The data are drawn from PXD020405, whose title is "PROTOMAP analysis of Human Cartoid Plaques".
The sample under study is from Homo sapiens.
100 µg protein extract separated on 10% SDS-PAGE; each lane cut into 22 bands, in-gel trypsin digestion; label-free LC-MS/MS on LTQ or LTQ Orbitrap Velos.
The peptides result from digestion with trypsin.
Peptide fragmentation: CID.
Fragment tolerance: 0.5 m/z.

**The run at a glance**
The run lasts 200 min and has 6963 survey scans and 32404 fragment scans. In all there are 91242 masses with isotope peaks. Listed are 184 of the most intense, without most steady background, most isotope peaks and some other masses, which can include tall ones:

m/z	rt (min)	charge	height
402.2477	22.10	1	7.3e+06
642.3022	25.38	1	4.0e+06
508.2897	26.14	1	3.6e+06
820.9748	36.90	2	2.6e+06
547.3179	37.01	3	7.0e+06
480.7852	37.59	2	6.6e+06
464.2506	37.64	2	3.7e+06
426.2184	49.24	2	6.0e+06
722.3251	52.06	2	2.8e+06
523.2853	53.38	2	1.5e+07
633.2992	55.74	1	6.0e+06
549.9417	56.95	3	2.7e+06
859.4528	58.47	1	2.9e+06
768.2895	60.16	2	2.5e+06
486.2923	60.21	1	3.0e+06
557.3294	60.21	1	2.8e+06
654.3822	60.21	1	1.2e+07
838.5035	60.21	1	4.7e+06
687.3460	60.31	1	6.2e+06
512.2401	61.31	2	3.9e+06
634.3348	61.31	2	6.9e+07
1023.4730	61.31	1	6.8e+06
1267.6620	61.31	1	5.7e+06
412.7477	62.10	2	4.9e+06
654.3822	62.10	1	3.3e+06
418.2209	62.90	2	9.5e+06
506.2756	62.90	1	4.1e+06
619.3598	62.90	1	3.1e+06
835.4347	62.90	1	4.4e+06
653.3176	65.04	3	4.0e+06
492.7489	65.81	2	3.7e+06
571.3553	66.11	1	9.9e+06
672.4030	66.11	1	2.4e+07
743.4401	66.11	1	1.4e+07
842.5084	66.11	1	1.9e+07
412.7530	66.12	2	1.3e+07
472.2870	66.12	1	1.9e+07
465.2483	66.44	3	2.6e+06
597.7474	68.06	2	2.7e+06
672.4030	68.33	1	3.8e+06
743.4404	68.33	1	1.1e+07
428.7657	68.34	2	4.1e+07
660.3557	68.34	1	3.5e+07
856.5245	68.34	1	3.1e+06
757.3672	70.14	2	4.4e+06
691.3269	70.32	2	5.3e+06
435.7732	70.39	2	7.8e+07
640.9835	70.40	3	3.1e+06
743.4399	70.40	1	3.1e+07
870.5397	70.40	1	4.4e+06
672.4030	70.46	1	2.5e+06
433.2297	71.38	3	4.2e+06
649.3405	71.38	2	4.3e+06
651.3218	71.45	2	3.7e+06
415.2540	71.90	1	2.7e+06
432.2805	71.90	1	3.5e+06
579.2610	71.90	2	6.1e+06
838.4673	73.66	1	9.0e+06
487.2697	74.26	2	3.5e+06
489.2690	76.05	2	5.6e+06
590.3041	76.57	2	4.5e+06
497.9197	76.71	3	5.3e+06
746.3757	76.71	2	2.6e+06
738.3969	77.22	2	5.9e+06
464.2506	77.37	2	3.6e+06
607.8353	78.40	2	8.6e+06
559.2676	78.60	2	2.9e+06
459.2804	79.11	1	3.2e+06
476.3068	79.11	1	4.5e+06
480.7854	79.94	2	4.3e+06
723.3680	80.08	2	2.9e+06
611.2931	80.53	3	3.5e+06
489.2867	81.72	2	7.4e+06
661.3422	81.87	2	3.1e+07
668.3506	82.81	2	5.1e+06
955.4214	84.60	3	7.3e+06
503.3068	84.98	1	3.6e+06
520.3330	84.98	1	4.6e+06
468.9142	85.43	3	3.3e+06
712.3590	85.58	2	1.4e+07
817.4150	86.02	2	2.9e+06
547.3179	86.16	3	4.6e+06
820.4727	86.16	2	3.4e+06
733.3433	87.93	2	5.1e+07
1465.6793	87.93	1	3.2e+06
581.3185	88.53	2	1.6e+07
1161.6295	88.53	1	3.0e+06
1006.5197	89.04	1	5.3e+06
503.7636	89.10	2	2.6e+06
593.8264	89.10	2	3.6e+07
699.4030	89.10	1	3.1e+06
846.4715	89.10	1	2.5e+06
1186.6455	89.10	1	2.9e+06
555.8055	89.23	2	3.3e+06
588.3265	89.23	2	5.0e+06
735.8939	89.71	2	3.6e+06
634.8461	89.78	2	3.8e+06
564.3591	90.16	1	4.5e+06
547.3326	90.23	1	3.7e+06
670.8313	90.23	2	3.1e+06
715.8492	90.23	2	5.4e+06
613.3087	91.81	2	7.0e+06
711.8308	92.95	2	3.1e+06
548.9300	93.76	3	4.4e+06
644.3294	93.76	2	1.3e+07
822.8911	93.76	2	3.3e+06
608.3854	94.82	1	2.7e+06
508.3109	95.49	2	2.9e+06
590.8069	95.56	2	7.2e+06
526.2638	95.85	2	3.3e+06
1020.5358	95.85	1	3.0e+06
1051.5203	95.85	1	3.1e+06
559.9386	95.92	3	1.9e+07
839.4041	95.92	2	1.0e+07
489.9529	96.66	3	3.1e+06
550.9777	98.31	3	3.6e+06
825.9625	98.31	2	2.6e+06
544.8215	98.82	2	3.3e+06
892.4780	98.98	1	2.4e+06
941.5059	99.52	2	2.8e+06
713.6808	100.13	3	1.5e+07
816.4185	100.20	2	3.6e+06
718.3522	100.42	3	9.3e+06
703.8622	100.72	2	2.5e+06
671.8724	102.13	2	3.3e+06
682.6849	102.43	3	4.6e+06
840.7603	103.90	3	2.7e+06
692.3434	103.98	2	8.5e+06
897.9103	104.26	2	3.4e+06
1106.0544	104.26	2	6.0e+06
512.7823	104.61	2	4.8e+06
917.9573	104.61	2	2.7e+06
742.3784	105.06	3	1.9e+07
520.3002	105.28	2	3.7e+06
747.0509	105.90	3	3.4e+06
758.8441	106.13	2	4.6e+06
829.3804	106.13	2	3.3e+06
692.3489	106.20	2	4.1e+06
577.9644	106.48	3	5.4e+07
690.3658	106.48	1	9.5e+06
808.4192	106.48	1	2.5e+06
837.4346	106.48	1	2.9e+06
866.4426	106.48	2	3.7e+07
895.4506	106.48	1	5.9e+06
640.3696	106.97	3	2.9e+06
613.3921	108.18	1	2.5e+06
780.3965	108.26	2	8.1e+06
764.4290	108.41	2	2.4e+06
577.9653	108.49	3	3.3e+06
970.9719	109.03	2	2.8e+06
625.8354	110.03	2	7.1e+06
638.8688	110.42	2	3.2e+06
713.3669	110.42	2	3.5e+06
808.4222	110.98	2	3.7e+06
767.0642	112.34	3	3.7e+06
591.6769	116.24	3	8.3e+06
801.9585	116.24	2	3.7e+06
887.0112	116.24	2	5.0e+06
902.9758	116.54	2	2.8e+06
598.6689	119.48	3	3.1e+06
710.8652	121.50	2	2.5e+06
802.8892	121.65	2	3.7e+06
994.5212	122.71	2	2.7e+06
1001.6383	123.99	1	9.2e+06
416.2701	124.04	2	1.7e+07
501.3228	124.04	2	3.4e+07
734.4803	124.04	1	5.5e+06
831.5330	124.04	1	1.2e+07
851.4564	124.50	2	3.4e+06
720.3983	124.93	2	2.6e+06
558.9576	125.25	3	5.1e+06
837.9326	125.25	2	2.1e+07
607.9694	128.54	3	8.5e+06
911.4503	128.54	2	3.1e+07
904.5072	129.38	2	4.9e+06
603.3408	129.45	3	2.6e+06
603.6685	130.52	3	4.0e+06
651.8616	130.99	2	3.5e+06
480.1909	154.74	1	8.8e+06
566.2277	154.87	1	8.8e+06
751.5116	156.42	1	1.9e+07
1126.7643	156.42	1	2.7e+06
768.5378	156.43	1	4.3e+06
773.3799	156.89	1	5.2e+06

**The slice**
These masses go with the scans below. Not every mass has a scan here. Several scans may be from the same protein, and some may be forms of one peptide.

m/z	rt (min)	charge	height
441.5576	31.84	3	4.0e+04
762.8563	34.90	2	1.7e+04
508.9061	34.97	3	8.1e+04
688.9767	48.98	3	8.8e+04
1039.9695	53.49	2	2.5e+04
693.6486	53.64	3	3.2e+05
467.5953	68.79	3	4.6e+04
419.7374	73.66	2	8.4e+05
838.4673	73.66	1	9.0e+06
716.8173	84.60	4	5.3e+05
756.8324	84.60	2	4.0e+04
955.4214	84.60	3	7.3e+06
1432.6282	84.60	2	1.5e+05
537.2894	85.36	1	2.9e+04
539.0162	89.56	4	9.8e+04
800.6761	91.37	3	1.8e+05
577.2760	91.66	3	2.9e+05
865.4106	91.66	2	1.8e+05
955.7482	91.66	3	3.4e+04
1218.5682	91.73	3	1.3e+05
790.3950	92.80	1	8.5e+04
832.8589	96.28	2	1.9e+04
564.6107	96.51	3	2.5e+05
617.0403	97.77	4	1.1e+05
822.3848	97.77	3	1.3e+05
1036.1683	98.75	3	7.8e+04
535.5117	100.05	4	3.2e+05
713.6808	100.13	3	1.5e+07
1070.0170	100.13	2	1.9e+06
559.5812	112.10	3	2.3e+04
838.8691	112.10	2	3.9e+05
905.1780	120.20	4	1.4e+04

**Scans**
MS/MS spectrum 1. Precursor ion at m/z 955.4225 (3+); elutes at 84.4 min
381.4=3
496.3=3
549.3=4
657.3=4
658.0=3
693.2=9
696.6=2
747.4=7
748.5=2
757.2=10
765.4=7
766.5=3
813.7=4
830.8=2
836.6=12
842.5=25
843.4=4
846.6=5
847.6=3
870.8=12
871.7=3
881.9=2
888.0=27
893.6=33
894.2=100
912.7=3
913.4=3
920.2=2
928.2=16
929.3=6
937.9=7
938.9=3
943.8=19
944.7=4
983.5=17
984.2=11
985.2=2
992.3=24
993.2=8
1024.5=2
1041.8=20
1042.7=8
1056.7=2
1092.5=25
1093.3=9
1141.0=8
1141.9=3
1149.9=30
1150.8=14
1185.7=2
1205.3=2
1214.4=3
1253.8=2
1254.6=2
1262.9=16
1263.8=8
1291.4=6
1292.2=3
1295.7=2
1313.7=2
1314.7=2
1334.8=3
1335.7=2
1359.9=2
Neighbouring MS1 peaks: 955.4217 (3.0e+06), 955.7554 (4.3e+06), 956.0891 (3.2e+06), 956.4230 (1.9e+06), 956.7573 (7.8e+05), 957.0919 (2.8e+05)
Ranking:
1. EGPGPEDTVQDNLGAAGAEEEQEEHQK (99%)
Protein: Lymphocyte-specific protein 1 (LSP1, P33241)
Assigned peaks: y25+++ at 893.6, y21++ at 1149.9, y23+++ at 842.5, y20++ at 1092.5, y18++ or b10-H2O at 992.3, y19++ at 1041.8, y23++ at 1262.9, y17++ at 928.2, y16++ at 870.8, y14++ at 757.2, y12++ at 693.2, b6-H2O at 549.3, y11++ at 657.3, y11 at 1313.7, y11 iso1 at 1314.7

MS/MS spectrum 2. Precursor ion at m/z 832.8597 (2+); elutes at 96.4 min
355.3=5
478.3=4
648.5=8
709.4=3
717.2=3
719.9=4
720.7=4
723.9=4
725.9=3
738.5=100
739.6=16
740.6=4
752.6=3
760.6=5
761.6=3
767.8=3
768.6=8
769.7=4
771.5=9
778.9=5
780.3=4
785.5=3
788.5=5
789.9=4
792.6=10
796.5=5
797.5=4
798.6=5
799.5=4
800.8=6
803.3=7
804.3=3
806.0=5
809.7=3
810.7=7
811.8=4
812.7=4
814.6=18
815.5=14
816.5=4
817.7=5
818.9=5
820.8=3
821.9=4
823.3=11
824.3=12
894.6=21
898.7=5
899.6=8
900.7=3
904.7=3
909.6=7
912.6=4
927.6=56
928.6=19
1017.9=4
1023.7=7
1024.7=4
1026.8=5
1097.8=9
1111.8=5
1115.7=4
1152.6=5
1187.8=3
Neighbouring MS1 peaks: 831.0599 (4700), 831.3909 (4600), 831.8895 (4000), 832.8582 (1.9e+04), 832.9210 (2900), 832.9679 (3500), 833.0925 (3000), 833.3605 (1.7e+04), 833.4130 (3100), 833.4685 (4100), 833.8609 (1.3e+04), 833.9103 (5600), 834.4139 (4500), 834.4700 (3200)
Ranking:
1. AFYMEEGVPYC(pam)ER (70%)
2. other (30%)
Protein: PDZ and LIM domain protein 7 (PDLIM7, Q9NR12), if the peptide is right
Assigned peaks: y5 at 738.5, b8 at 927.6, y7 at 894.6, b8 iso1 at 928.6, y5 iso1 at 739.6, parent-H2O++ at 824.3, b6 at 771.5, a8 at 899.6, b8-H2O at 909.6, y8 at 1023.7, y9 at 1152.6, y3 at 478.3, b10 at 1187.8

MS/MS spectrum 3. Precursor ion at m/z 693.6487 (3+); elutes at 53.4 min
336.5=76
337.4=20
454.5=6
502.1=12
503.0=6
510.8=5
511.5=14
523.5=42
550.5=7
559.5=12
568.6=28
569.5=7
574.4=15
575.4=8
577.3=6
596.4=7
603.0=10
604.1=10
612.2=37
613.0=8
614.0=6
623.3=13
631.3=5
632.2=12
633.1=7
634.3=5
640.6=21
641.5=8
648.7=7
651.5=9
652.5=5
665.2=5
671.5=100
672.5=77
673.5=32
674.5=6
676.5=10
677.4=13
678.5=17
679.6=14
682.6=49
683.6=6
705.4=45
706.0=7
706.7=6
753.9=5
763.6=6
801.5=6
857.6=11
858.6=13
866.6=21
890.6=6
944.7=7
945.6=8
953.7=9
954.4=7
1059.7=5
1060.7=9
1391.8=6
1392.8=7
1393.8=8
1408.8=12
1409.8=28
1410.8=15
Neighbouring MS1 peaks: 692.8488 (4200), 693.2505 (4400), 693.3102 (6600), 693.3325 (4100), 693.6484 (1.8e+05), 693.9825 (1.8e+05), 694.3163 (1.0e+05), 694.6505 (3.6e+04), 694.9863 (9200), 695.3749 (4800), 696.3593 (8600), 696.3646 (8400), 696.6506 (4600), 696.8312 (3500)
Ranking:
1. QQHEGAQGALDSGEPPQC(cam)R(me) (85%)
2. other (15%)
Protein: Lymphocyte-specific protein 1 (LSP1, P33241)
Assigned peaks: y5 at 671.5, y5++ at 336.5, b4 at 523.5, b12++ at 612.2, b11++ at 568.6, b13++ at 640.6, y4 at 574.4, b14 at 1408.8, b10-H2O++ at 502.1, b11-H2O++ at 559.5, y7 at 857.6, y8 at 944.7, y13-H2O++ at 706.0, b9-NH3 at 890.6, b9++ at 454.5, y9 at 1059.7, b10++ at 510.8

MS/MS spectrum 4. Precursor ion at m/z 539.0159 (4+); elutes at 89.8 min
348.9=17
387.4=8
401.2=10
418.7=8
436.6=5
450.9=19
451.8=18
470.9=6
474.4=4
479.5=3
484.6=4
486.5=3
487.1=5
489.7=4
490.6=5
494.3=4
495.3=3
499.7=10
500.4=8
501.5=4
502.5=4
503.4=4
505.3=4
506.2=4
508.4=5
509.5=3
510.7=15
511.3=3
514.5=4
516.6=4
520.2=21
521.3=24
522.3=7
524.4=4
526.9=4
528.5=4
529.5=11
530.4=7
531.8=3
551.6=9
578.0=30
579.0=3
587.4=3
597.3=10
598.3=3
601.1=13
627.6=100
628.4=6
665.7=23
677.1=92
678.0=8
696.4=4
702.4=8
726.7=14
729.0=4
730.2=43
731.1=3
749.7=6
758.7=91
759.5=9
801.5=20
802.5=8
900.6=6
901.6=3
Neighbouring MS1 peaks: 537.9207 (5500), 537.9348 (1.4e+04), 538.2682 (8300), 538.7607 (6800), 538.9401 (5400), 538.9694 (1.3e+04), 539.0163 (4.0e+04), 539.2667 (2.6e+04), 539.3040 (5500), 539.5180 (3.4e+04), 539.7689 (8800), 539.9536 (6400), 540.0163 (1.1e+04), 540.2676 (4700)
Ranking:
1. TPEVTC(pam)VVVDVSHEDPEVK (40%)
2. other (60%)
Protein: Immunoglobulin gamma-1 heavy chain (P0DOX5) (or a close relative), if the peptide is right
Assigned peaks: y11++ at 627.6, y12++ at 677.1, y10++ at 578.0, y9++ at 520.2, b7 at 801.5, y13++ at 726.7, y11+++ at 418.7, b6 at 702.4, b7 iso1 at 802.5, b8 at 900.6, b8 iso1 at 901.6, y5 at 587.4

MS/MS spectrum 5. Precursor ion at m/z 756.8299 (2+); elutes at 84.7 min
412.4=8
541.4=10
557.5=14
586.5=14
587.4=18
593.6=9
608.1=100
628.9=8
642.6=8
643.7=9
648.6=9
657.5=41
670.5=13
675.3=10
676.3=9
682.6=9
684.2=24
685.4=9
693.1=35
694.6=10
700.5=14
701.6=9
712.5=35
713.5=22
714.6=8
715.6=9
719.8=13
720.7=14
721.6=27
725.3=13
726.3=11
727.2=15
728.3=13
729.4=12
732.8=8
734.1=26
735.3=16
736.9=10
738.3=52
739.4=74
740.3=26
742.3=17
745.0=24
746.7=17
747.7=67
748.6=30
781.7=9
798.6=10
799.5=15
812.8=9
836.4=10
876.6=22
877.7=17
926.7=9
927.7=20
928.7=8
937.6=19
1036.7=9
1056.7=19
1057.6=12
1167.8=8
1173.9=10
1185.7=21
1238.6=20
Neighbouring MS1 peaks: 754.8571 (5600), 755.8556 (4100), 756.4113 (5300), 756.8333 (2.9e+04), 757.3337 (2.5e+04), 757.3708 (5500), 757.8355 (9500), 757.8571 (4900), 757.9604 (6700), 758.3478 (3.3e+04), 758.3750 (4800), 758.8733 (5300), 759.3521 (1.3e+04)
Ranking:
1. GAAGAEEEQEEHQK (99%)
Protein: Lymphocyte-specific protein 1 (LSP1, P33241)
Assigned peaks: parent-H2O++ at 747.7, y11++ at 657.5, y12++ at 693.1, y9 at 1185.7, y7 at 927.7, b12 at 1238.6, y8 at 1056.7, b7 at 586.5, y5 at 670.5, y8 iso1 at 1057.6, y4 at 541.4, y6 at 798.6, b8 at 715.6, y9++ at 593.6, y3 at 412.4, y7 iso1 at 928.7

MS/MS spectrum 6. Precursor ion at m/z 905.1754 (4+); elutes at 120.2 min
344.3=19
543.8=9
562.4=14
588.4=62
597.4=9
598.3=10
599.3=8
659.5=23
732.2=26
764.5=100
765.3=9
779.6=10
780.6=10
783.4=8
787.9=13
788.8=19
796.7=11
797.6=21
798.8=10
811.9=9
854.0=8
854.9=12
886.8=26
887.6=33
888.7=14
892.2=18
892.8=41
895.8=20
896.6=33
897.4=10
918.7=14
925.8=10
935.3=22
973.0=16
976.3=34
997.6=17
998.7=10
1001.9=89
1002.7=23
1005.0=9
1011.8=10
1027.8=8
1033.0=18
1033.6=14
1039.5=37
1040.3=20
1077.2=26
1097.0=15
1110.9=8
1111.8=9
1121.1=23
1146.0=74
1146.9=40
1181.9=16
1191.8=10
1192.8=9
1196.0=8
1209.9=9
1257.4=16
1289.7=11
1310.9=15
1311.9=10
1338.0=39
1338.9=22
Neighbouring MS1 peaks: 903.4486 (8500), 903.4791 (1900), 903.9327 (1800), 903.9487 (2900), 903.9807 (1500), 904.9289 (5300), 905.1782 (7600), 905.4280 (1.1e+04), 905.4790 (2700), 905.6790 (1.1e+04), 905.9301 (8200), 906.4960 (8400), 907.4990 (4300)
Ranking:
1. QEMLLSLKPSEAPELDEDEGFGDWSQ(deam)RPEQR (35%)
2. QEMLLSLKPSEAPELDEDEGFGDWSQRPEQ(deam)R (35%)
3. other (30%)
These differ only in where the modification sits.
Protein: Lymphocyte-specific protein 1 (LSP1, P33241), if the peptide is right
Assigned peaks (top candidate): y19+++ at 764.5, y26+++ at 1001.9, y19++ at 1146.0, y23+++ at 892.8, y23++ at 1338.0, y27+++ at 1039.5, y16++ at 976.3, y18+++ or y12++ at 732.2, y29+++ at 1121.1, y24+++ at 935.3, y17++ at 1033.0, y25+++ at 973.0, y20++ at 1181.9, y22++ at 1289.7, b5-NH3 at 598.3, b5-H2O at 597.4

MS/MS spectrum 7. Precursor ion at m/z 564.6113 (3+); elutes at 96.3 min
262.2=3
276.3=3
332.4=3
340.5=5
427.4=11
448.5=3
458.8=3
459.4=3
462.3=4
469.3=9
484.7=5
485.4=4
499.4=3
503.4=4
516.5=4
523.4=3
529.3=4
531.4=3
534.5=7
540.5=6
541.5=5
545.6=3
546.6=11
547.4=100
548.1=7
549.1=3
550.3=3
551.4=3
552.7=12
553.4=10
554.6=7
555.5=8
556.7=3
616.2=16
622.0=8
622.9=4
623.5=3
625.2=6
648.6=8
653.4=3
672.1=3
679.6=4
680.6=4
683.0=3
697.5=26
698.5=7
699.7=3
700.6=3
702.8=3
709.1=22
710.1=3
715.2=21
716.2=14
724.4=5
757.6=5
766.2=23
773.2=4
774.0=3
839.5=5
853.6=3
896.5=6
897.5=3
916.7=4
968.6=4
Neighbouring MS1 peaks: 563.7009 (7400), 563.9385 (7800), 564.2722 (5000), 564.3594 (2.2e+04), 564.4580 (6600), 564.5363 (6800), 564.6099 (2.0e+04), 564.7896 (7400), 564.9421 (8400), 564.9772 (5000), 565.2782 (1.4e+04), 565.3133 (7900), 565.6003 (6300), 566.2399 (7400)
Ranking: no peptide assigned

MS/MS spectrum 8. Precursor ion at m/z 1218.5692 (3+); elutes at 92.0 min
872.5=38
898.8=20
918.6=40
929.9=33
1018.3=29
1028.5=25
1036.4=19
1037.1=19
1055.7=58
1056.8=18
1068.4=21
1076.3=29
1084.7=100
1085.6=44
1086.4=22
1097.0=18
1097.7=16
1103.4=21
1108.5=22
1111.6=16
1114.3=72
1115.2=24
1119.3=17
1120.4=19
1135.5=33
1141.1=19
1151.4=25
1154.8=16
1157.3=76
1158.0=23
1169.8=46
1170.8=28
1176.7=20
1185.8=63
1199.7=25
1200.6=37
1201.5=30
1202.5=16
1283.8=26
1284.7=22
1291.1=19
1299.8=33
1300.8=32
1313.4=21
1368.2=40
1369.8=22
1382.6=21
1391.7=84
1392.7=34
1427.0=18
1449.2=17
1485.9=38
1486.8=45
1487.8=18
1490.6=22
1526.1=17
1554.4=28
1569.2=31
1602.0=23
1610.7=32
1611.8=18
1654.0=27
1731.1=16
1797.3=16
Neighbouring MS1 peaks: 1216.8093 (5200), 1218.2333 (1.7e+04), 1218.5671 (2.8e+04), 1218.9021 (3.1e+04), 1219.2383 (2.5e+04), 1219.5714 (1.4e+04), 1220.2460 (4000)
Ranking:
1. SPEGEQEDRPGLHAYEKEDSDEVHLEELSLSK at M+1 (85%)
2. SPEGEQ(deam)EDRPGLHAYEKEDSDEVHLEELSLSK (5%)
Either deamidation, or the instrument picked a heavier isotope.
Protein: Lymphocyte-specific protein 1 (LSP1, P33241)
Assigned peaks (top candidate): b19++ at 1084.7, y30+++ at 1157.3, y29+++ at 1114.3, b21++ at 1185.8, y9 at 1055.7, b31+++ at 1169.8, y8 at 918.6, b24++ at 1368.2, y13 at 1485.9, b8 at 872.5, b23++ at 1299.8, y16++ at 929.9, b28++ at 1610.7, b18-H2O++ at 1018.3, b29++ at 1654.0, y11 at 1283.8, b9 at 1028.5, y11 iso1 at 1284.7, y23++ at 1313.4, b16++ at 898.8, b21-H2O++ at 1176.7, b27+++ at 1036.4, y9 iso1 at 1056.8, y25++ at 1449.2, b20-H2O++ at 1119.3, y10 at 1154.8

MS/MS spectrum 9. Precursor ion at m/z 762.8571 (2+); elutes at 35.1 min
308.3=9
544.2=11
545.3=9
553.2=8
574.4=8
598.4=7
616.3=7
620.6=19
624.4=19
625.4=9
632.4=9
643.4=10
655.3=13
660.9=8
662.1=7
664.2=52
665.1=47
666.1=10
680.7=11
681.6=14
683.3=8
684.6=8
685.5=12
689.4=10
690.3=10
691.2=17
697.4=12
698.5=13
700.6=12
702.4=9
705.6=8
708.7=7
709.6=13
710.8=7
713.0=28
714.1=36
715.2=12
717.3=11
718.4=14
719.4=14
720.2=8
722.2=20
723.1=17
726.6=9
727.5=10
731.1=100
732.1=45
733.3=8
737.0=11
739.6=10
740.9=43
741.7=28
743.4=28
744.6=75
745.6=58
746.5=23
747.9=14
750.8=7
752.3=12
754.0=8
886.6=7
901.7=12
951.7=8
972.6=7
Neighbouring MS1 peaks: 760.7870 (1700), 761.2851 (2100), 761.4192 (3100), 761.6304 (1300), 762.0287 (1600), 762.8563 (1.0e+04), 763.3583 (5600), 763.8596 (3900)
Ranking:
1. TPSC(cam)KDIVAGDM(ox)SK (90%)
Protein: Lymphocyte-specific protein 1 (LSP1, P33241)
Assigned peaks: y12++ at 664.2, y6 at 624.4, y11++ at 620.6, b6 at 689.4, y6 iso1 at 625.4, y5 at 553.2, b5 at 574.4, parent-H2O++ at 754.0, b9 at 972.6

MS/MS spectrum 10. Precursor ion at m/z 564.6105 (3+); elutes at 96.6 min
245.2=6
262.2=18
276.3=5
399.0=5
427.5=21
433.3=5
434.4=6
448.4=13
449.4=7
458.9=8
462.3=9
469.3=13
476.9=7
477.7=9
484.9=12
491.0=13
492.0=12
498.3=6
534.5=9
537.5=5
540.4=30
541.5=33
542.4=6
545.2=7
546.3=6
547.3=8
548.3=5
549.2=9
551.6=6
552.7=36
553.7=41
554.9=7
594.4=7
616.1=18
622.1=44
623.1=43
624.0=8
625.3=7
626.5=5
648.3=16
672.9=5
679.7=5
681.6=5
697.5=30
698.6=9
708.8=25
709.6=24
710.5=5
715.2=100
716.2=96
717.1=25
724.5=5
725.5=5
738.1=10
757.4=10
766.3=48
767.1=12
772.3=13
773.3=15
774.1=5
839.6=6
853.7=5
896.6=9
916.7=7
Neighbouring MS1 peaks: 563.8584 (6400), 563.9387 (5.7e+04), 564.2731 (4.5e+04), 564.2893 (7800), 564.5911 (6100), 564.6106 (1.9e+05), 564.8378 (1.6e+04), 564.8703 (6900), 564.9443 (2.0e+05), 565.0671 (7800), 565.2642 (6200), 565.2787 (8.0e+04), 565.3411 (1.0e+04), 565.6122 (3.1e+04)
Ranking: unknown

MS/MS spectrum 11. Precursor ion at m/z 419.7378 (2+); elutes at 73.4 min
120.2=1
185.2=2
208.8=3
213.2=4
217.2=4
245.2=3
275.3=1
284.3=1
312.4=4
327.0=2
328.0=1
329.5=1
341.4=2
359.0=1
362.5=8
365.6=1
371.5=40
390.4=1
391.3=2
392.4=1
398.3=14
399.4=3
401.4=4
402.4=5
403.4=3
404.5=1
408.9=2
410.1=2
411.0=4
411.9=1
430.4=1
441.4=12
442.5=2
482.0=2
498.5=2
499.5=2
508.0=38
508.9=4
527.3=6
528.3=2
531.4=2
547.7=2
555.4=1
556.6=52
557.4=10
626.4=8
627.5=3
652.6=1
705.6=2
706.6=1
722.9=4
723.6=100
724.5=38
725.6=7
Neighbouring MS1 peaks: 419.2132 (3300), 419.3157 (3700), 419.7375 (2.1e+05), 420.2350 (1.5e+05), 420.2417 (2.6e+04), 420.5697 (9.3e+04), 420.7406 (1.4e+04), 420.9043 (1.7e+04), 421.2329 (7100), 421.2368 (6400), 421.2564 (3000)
Ranking:
1. VLVEGGPAP (99%)
Protein: Lymphocyte-specific protein 1 (LSP1, P33241)
Assigned peaks: b8 at 723.6, b8 iso1 at 724.5, y5 at 398.3, b4 at 441.4, y7 at 626.4, y6 at 527.3, b3 at 312.4, b2 at 213.2, y5 iso1 at 399.4, y7 iso1 at 627.5, b4 iso1 at 442.5, b5 at 498.5, a2 at 185.2, y6 iso1 at 528.3

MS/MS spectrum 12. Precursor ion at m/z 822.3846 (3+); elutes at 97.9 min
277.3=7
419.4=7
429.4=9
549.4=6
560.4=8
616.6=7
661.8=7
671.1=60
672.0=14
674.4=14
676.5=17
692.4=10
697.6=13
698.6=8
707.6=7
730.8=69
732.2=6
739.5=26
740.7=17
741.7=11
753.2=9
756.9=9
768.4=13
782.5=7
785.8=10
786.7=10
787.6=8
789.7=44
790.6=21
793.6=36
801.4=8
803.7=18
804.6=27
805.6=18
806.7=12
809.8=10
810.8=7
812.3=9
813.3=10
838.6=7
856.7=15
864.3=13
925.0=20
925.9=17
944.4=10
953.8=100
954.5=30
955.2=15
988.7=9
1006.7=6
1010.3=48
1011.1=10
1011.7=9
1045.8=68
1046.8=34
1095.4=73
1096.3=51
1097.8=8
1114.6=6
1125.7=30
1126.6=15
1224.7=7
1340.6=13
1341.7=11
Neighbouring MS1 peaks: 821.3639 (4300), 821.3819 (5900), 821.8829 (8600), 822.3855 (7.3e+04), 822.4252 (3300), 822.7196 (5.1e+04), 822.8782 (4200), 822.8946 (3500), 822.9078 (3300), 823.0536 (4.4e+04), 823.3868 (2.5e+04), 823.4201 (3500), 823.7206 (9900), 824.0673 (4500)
Ranking:
1. YLVALGHAYHPEEFVC(cam)SQC(cam)GK (99%)
Protein: PDZ and LIM domain protein 7 (PDLIM7, Q9NR12)
Assigned peaks: y16++ at 953.8, y19++ at 1095.4, y18++ at 1045.8, y11++ at 671.1, y17++ at 1010.3, b10 at 1125.7, y12++ or y6 at 739.5, y15++ at 925.0, b12++ at 676.5, y14++ at 856.7, b10 iso1 at 1126.6, y11 at 1340.6, b15++ at 864.3, y18+++ at 697.6, y11 iso1 at 1341.7, b16++ or y16-H2O++ at 944.4, b9 at 988.7, b4-H2O at 429.4, b5 at 560.4, b2 at 277.3, y11-H2O++ at 661.8, y9 at 1114.6

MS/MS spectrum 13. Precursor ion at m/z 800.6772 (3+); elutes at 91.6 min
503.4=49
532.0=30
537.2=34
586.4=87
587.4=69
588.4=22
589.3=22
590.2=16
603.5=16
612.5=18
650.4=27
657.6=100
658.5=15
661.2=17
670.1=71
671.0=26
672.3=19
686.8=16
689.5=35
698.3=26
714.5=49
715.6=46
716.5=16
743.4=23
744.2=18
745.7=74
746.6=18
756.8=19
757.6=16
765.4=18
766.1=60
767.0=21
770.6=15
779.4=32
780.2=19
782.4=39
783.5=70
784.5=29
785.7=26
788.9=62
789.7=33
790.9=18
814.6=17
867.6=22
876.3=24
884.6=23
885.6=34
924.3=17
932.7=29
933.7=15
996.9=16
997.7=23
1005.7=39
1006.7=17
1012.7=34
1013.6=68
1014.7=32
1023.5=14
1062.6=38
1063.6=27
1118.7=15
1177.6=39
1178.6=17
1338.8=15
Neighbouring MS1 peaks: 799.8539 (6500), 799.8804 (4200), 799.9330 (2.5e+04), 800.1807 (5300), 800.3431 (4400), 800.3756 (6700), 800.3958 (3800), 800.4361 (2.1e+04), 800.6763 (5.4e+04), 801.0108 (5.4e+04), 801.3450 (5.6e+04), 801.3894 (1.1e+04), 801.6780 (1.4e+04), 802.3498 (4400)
Ranking: no peptide assigned

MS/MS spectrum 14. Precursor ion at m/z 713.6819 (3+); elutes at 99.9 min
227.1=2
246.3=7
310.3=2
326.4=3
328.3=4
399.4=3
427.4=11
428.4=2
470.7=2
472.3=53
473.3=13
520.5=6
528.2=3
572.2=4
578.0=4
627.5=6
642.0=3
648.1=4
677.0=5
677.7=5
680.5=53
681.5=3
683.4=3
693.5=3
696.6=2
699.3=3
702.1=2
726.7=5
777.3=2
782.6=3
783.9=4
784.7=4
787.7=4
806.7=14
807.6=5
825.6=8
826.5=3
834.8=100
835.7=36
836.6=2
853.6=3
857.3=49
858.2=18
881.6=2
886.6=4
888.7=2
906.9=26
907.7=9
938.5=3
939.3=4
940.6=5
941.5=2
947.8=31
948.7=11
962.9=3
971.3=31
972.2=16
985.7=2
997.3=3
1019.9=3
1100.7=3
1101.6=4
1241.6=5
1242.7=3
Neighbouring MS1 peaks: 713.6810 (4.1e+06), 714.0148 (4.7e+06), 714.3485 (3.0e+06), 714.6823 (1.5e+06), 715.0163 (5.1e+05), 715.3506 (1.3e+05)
Ranking:
1. TPEVTC(cam)VVVDVSHEDPEVK (99%)
Protein: Immunoglobulin gamma-1 heavy chain (P0DOX5) (or a close relative)
Assigned peaks: b15++ at 834.8, y18+++ at 680.5, y4 at 472.3, y15++ at 857.3, y17++ at 971.3, b17++ at 947.8, y16++ at 906.9, y14++ at 806.7, y4 iso1 at 473.3, b4 at 427.4, b15-H2O++ at 825.6, y2 at 246.3, y9++ at 520.5, y11++ at 627.5, y8 at 940.6, y13++ at 726.7, y12++ at 677.0, b3 at 328.3, y10++ at 578.0, b8 at 886.6, b18++ at 997.3, b10 at 1100.7, y7 at 853.6, b5 at 528.2, y8 iso1 at 941.5, b3-H2O at 310.3, b9 at 985.7, b4 iso1 at 428.4

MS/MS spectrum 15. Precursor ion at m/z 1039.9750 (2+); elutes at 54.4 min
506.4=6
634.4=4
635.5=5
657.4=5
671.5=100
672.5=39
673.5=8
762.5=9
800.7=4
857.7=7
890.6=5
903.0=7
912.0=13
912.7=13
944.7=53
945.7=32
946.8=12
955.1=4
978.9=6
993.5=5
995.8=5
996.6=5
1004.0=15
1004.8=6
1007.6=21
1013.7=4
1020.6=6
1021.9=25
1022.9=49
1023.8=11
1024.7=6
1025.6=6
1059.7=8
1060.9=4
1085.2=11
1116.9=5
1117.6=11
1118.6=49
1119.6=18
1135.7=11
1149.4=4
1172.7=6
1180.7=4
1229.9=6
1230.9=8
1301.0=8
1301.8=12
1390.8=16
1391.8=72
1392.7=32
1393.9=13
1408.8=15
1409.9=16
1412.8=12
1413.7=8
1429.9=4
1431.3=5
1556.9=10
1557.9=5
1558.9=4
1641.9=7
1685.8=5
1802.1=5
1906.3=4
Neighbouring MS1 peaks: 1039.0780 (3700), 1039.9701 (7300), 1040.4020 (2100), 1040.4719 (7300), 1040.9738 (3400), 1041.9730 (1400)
Same neutral mass as scan 3, at another charge. A modification may sit on another residue here, which would move the fragments between the two sites. Recurring here: scan 3's b14, y5, y7, y8 and y9.
Ranking:
1. QQHEGAQGALDSGEPPQC(pam)R (70%)
2. other (30%)
Protein: Lymphocyte-specific protein 1 (LSP1, P33241), if the peptide is right
Assigned peaks: y5 at 671.5, b14-NH3 at 1391.8, y8 at 944.7, b11-NH3 at 1118.6, y5 iso1 at 672.5, y8 iso1 at 945.7, b14-NH3 iso1 at 1392.7, b11-NH3 iso1 at 1119.6, b14 iso1 at 1409.9, b14-H2O at 1390.8, b14 at 1408.8, y17++ at 912.0, b11 at 1135.7, b11-H2O at 1117.6, y15 at 1556.9, b7-NH3 at 762.5, y9 at 1059.7, y7 at 857.7, b4-NH3 at 506.4, y10 at 1172.7, b10 at 1020.6, y15 iso1 at 1557.9, y16 at 1685.8, b9-NH3 at 890.6, y6 at 800.7, y9 iso1 at 1060.9, b6-NH3 at 634.4

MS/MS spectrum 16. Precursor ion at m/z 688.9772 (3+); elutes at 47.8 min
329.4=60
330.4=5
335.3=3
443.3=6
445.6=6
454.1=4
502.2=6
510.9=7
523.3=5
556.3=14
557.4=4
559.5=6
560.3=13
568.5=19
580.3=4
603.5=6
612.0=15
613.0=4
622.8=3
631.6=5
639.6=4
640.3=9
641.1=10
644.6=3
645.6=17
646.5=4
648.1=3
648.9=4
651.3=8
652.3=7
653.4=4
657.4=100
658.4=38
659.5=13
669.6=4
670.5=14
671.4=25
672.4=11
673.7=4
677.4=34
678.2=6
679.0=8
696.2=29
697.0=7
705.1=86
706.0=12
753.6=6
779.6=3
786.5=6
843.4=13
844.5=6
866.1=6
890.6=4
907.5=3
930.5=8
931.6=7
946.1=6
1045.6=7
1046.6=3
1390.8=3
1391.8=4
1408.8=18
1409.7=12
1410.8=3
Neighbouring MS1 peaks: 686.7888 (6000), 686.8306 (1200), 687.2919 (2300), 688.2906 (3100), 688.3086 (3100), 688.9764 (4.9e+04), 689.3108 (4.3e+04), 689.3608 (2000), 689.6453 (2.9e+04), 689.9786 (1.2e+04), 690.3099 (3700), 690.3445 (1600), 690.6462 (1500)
Relative to scan 3, the neutral mass is about 14.01 Da lighter. Recurring here: scan 3's b10++, b11++, b12++ and b14. Shifted by that mass, divided by the ion's charge: that scan's y4 to 560.3, y5 to 657.4, y5++ to 329.4, y7 to 843.4, y8 to 930.5.
Ranking:
1. QQHEGAQGALDSGEPPQC(cam)R (99%)
Protein: Lymphocyte-specific protein 1 (LSP1, P33241)
Assigned peaks: y5 at 657.4, b14++ at 705.1, y5++ at 329.4, y5 iso1 at 658.4, b14-H2O++ at 696.2, b11++ at 568.5, b14 at 1408.8, b12++ at 612.0, y7 at 843.4, y4 at 560.3, b14 iso1 at 1409.7, b13++ or y5-NH3 at 640.3, b6 at 651.3, y8 at 930.5, b10++ at 510.9, y9 at 1045.6, y7 iso1 at 844.5, b17++ at 866.1, b18++ at 946.1, y6 at 786.5, b15++ at 753.6, b5 at 580.3, y2 at 335.3, y9 iso1 at 1046.6, b14-H2O at 1390.8, b9 at 907.5, b7 at 779.6

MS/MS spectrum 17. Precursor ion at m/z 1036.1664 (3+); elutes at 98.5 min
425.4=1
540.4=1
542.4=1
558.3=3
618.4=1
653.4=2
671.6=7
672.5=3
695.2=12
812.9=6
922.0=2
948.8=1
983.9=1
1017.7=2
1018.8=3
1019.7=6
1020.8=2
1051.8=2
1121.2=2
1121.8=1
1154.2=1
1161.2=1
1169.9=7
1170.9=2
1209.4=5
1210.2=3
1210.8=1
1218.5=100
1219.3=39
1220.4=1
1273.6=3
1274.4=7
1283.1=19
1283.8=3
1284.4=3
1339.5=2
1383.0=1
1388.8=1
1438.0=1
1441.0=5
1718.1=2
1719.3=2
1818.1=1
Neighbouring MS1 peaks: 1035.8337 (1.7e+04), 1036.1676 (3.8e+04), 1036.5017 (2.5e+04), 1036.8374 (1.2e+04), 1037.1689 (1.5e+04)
Ranking:
1. LLDSLEPPGEPGPSTN(deam)IPENDTVDGREEK (55%)
2. LLDSLEPPGEPGPSTNIPEN(deam)DTVDGREEK (25%)
3. other (20%)
These differ only in where the modification sits.
Protein: Protein TFG (TFG, Q92734), if the peptide is right
Assigned peaks (top candidate): y23++ at 1218.5, y24++ at 1283.1, y12++ at 695.2, b6 at 671.6, y23+++ at 812.9, y19-H2O++ at 1019.7, y27++ at 1441.0, b6 iso1 at 672.5, b6-H2O at 653.4

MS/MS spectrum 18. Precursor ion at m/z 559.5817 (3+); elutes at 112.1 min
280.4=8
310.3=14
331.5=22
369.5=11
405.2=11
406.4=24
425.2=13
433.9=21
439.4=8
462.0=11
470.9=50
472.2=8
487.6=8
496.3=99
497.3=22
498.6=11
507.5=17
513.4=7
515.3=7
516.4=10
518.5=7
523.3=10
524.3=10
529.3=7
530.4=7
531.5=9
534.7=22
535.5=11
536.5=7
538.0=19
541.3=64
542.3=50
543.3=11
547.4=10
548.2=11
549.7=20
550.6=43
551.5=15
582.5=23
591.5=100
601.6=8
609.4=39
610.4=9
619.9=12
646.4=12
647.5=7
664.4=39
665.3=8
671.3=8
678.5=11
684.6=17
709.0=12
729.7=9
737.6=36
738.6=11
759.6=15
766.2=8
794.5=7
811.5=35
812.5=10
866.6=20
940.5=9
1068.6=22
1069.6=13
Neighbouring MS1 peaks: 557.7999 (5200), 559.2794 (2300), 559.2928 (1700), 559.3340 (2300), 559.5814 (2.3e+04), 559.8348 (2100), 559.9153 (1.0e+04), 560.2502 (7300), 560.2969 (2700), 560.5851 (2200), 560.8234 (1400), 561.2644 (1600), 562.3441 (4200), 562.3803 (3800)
Ranking:
1. DEDFMVEFSETSLK (90%)
Protein: 5'-3' DNA helicase ZGRF1 (ZGRF1, Q86YA3)
Assigned peaks: y8++ at 470.9, y6 at 664.4, b6 at 737.6, y7 at 811.5, y7++ at 406.4, b7++ at 433.9, b7 at 866.6, b4 or b8++ at 507.5, b6 iso1 at 738.6, y7 iso1 at 812.5, y8 at 940.5, b13++ at 766.2, y6 iso1 at 665.3

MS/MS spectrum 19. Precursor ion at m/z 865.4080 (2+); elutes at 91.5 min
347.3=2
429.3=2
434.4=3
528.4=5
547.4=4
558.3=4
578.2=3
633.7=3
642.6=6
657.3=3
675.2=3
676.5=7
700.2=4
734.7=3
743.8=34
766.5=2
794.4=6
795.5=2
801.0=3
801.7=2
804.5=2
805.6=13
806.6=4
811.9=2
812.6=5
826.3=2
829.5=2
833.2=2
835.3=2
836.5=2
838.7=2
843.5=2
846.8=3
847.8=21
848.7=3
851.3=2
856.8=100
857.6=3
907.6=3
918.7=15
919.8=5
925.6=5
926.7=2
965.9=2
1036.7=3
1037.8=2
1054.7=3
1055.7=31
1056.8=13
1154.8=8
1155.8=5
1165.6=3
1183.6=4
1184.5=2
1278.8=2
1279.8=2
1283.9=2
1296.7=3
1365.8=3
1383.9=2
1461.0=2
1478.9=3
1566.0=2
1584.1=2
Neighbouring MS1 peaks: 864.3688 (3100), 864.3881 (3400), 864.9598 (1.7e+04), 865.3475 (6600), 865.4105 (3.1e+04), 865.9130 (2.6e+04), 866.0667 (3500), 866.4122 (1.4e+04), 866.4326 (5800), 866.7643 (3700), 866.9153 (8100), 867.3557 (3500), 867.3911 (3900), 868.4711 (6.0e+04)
Ranking:
1. EDSDEVHLEELSLSK (99%)
Protein: Lymphocyte-specific protein 1 (LSP1, P33241)
Assigned peaks: parent-H2O++ at 856.8, y13++ at 743.8, y9 at 1055.7, y8 at 918.7, y9 iso1 at 1056.8, y7 at 805.6, y10 at 1154.8, y6 at 676.5, b7-H2O at 794.4, y11++ at 642.6, y8 iso1 at 919.8, y10 iso1 at 1155.8, b7 at 812.6, b8 at 925.6, y5 at 547.4, b5-H2O at 558.3, b10 at 1183.6, y7 iso1 at 806.6, y12++ at 700.2, y4 at 434.4, b11 at 1296.7, y14++ at 801.0, b8-H2O at 907.6, b9 at 1054.7, b10-H2O at 1165.6, b13-H2O at 1478.9, b6-H2O at 657.3, y10++ at 578.2, b12-H2O at 1365.8, b11-H2O at 1278.8, y11 at 1283.9, b14-H2O at 1566.0, b10 iso1 at 1184.5, b4-H2O at 429.3, b11-H2O iso1 at 1279.8, b7-H2O iso1 at 795.5, b8 iso1 at 926.7, y3 at 347.3

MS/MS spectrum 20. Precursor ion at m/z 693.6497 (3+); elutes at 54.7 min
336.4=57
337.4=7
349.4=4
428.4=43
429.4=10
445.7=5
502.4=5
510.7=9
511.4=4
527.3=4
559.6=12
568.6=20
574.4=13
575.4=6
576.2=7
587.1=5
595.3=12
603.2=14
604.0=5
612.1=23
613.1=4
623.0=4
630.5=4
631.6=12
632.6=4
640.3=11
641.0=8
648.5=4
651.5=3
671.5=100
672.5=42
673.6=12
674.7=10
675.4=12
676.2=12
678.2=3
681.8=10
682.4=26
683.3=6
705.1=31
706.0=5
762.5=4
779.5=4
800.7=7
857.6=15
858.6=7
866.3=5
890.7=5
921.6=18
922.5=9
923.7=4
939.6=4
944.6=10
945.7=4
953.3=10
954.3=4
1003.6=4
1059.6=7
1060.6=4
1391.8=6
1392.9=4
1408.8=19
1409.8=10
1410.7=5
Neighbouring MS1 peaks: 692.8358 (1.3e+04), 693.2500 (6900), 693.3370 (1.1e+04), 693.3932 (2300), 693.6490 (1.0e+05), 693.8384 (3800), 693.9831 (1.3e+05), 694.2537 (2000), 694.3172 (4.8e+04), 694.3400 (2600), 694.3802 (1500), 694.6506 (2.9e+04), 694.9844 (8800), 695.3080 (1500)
Against scan 16, this peptide measures about 14.02 Da heavier. Recurring here: that scan's b6, b7, b10++, b11++, b12++, b14 and b14++. Shifted by that mass, divided by the ion's charge: scan 16's b18++ to 953.3, y2 to 349.4, y4 to 574.4, y5 to 671.5, y5++ to 336.4.
Ranking:
1. QQHEGAQGALDSGEPPQC(pam)R (85%)
2. other (15%)
Protein: Lymphocyte-specific protein 1 (LSP1, P33241)
Assigned peaks: y5 at 671.5, y5++ at 336.4, y5 iso1 at 672.5, b14++ at 705.1, b12++ at 612.1, b11++ at 568.6, b14 at 1408.8, y7 at 857.6, b12-H2O++ at 603.2, y4 at 574.4, b11-H2O++ at 559.6, b13-H2O++ at 631.6, b13++ at 640.3, b18++ at 953.3, y8 at 944.6, b14 iso1 at 1409.8, b10++ at 510.7, y9 at 1059.6, y7 iso1 at 858.6, y4 iso1 at 575.4, y10++ at 587.1, b7-NH3 at 762.5, b7 at 779.5, b10-NH3 at 1003.6, y2 at 349.4, y9 iso1 at 1060.6, y8 iso1 at 945.7, b6 at 651.5

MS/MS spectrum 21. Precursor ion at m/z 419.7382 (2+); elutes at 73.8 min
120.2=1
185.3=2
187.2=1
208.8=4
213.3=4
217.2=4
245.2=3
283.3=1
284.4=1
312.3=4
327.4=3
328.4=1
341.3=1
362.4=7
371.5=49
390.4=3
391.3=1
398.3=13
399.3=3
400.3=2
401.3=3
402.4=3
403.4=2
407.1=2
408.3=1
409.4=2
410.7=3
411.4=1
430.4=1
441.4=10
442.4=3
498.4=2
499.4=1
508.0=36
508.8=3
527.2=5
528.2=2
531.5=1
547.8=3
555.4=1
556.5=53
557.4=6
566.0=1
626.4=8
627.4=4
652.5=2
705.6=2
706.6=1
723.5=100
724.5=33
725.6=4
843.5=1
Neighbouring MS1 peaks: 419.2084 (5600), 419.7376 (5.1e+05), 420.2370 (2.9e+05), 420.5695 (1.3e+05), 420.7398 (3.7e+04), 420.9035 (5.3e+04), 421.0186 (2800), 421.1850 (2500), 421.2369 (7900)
The same precursor as scan 11 and at about the same time. The peaks in common include scan 11's b2, b3, b4, b5, b8, y5 and y7.
Ranking:
1. VLVEGGPAP (99%)
Protein: Lymphocyte-specific protein 1 (LSP1, P33241)
Assigned peaks: b8 at 723.5, b8 iso1 at 724.5, y5 at 398.3, b4 at 441.4, y7 at 626.4, b2 at 213.3, b3 at 312.3, y7 iso1 at 627.4, y5 iso1 at 399.3, b4 iso1 at 442.4, b7 at 652.5, b5 at 498.4, y2 at 187.2

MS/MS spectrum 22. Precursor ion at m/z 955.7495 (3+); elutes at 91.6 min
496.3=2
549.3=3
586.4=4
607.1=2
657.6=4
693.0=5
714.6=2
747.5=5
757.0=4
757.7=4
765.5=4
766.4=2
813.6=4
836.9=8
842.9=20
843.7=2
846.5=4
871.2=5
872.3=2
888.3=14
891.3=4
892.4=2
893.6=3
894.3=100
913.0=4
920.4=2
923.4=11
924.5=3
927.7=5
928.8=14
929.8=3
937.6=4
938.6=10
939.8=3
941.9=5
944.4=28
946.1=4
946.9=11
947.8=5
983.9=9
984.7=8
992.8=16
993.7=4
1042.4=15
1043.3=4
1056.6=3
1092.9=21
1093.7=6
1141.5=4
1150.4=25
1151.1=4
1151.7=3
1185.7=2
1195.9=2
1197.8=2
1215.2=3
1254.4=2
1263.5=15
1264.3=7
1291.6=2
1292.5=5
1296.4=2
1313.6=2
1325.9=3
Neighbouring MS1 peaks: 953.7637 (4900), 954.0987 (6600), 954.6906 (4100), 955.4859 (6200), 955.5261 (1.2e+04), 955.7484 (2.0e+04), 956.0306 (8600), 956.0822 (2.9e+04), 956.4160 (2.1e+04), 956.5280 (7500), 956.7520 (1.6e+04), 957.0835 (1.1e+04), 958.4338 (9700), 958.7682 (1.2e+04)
Compared with scan 1, this peptide measures about 0.98 Da heavier. The peaks in common include that scan's y11, y14++ and y20++.
Ranking:
1. EGPGPEDTVQDN(deam)LGAAGAEEEQEEHQK (85%)
2. EGPGPEDTVQ(deam)DNLGAAGAEEEQEEHQK (10%)
These differ only in where the modification sits.
Protein: Lymphocyte-specific protein 1 (LSP1, P33241)
Assigned peaks (top candidate): y21++ at 1150.4, y20++ at 1092.9, y18++ at 992.8, y23++ at 1263.5, y19++ at 1042.4, y17++ at 928.8, y18-NH3++ or y18-H2O++ at 983.9, y14++ at 757.0, y24++ at 1291.6, y11 at 1313.6

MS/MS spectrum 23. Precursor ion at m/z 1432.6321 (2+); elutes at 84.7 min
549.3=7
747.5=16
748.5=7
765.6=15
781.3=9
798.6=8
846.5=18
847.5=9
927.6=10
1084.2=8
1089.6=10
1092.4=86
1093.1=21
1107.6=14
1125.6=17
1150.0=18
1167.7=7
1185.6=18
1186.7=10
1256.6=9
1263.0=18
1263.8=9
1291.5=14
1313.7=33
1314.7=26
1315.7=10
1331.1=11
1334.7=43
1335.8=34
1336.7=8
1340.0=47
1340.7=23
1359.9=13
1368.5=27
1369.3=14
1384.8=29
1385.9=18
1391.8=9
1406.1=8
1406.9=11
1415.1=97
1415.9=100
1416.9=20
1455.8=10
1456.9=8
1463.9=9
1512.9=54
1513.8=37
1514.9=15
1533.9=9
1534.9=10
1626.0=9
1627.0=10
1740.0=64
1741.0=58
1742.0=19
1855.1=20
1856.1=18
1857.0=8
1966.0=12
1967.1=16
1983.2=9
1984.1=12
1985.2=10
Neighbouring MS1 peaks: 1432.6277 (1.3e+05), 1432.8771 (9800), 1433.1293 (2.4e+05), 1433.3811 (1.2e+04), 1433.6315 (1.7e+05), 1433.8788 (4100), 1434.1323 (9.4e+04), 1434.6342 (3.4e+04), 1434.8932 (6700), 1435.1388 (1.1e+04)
Same neutral mass as scan 1, in a different charge state and at about the same time. The peaks in common include that scan's y11, y20++ and y21++.
Ranking:
1. EGPGPEDTVQDNLGAAGAEEEQEEHQK (99%)
Protein: Lymphocyte-specific protein 1 (LSP1, P33241)
Assigned peaks: y20++ at 1092.4, y16 at 1740.0, y16 iso1 at 1741.0, y14 at 1512.9, y25++ at 1340.0, b13-H2O at 1334.7, y14 iso1 at 1513.8, b13-H2O iso1 at 1335.8, y11 at 1313.7, y12 at 1384.8, y26++ at 1368.5, y11 iso1 at 1314.7, y17 at 1855.1, y12 iso1 at 1385.9, y9 at 1185.6, y21++ at 1150.0, y17 iso1 at 1856.1, b11 at 1125.6, y18-NH3 iso1 at 1967.1, b8-H2O at 765.6, y24++ at 1291.5, b11-H2O at 1107.6, y18-NH3 at 1966.0, y18 iso1 at 1984.1, y15 iso1 at 1627.0, y13 at 1455.8, b16-NH3 at 1534.9, y7 at 927.6, y9 iso1 at 1186.7, b16-H2O at 1533.9, y15 at 1626.0, y18 at 1983.2, b14-H2O at 1391.8, y10 at 1256.6, y6 at 798.6, y13 iso1 at 1456.9, b6-H2O at 549.3, y9-H2O at 1167.7

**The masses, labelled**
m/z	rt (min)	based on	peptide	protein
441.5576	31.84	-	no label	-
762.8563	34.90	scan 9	TPSC(cam)KDIVAGDM(ox)SK	LSP1
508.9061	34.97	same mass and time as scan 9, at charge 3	TPSC(cam)KDIVAGDM(ox)SK	LSP1
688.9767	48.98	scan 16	QQHEGAQGALDSGEPPQC(cam)R	LSP1
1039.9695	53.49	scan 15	QQHEGAQGALDSGEPPQC(pam)R (uncertain)	LSP1, if the peptide is right
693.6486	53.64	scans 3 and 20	QQHEGAQGALDSGEPPQC(cam)R(me)	LSP1
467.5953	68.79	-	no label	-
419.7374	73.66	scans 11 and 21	VLVEGGPAP	LSP1
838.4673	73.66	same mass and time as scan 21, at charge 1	VLVEGGPAP	LSP1
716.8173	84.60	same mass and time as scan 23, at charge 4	EGPGPEDTVQDNLGAAGAEEEQEEHQK	LSP1
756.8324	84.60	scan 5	GAAGAEEEQEEHQK	LSP1
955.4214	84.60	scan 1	EGPGPEDTVQDNLGAAGAEEEQEEHQK	LSP1
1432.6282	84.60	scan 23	EGPGPEDTVQDNLGAAGAEEEQEEHQK	LSP1
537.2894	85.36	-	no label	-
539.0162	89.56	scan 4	TPEVTC(pam)VVVDVSHEDPEVK (only a guess)	Immunoglobulin gamma-1 heavy chain (P0DOX5) (or a close relative), if the peptide is right
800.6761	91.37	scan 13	no label	-
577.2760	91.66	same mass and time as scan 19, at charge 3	EDSDEVHLEELSLSK	LSP1
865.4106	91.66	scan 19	EDSDEVHLEELSLSK	LSP1
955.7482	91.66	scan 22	EGPGPEDTVQDN(deam)LGAAGAEEEQEEHQK (site uncertain)	LSP1
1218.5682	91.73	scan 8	SPEGEQEDRPGLHAYEKEDSDEVHLEELSLSK at M+1	LSP1
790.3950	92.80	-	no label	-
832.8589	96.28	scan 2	AFYMEEGVPYC(pam)ER (uncertain)	PDLIM7, if the peptide is right
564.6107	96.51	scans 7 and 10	no label	-
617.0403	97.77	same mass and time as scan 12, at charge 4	YLVALGHAYHPEEFVC(cam)SQC(cam)GK	PDLIM7
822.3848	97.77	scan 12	YLVALGHAYHPEEFVC(cam)SQC(cam)GK	PDLIM7
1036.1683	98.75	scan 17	LLDSLEPPGEPGPSTN(deam)IPENDTVDGREEK (uncertain)	TFG, if the peptide is right
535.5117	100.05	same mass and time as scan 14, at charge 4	TPEVTC(cam)VVVDVSHEDPEVK	Immunoglobulin gamma-1 heavy chain (P0DOX5) (or a close relative)
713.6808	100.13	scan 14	TPEVTC(cam)VVVDVSHEDPEVK	Immunoglobulin gamma-1 heavy chain (P0DOX5) (or a close relative)
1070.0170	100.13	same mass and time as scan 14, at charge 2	TPEVTC(cam)VVVDVSHEDPEVK	Immunoglobulin gamma-1 heavy chain (P0DOX5) (or a close relative)
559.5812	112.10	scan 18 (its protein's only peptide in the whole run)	DEDFMVEFSETSLK	ZGRF1 (rests on one peptide)
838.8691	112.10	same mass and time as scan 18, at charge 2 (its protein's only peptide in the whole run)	DEDFMVEFSETSLK	ZGRF1 (rests on one peptide)
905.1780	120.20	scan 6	QEMLLSLKPSEAPELDEDEGFGDWSQ(deam)RPEQR (only a guess)	LSP1, if the peptide is right

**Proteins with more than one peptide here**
- Scans 1, 3, 5, 8, 9, 11, 16, 19, 20, 21, 22 and 23: 7 peptides of Lymphocyte-specific protein 1 (LSP1, P33241). These scans cover residues 92-169, 280-293 and 331-339 of its 339 residues. Scans 6 and 15 may belong here too.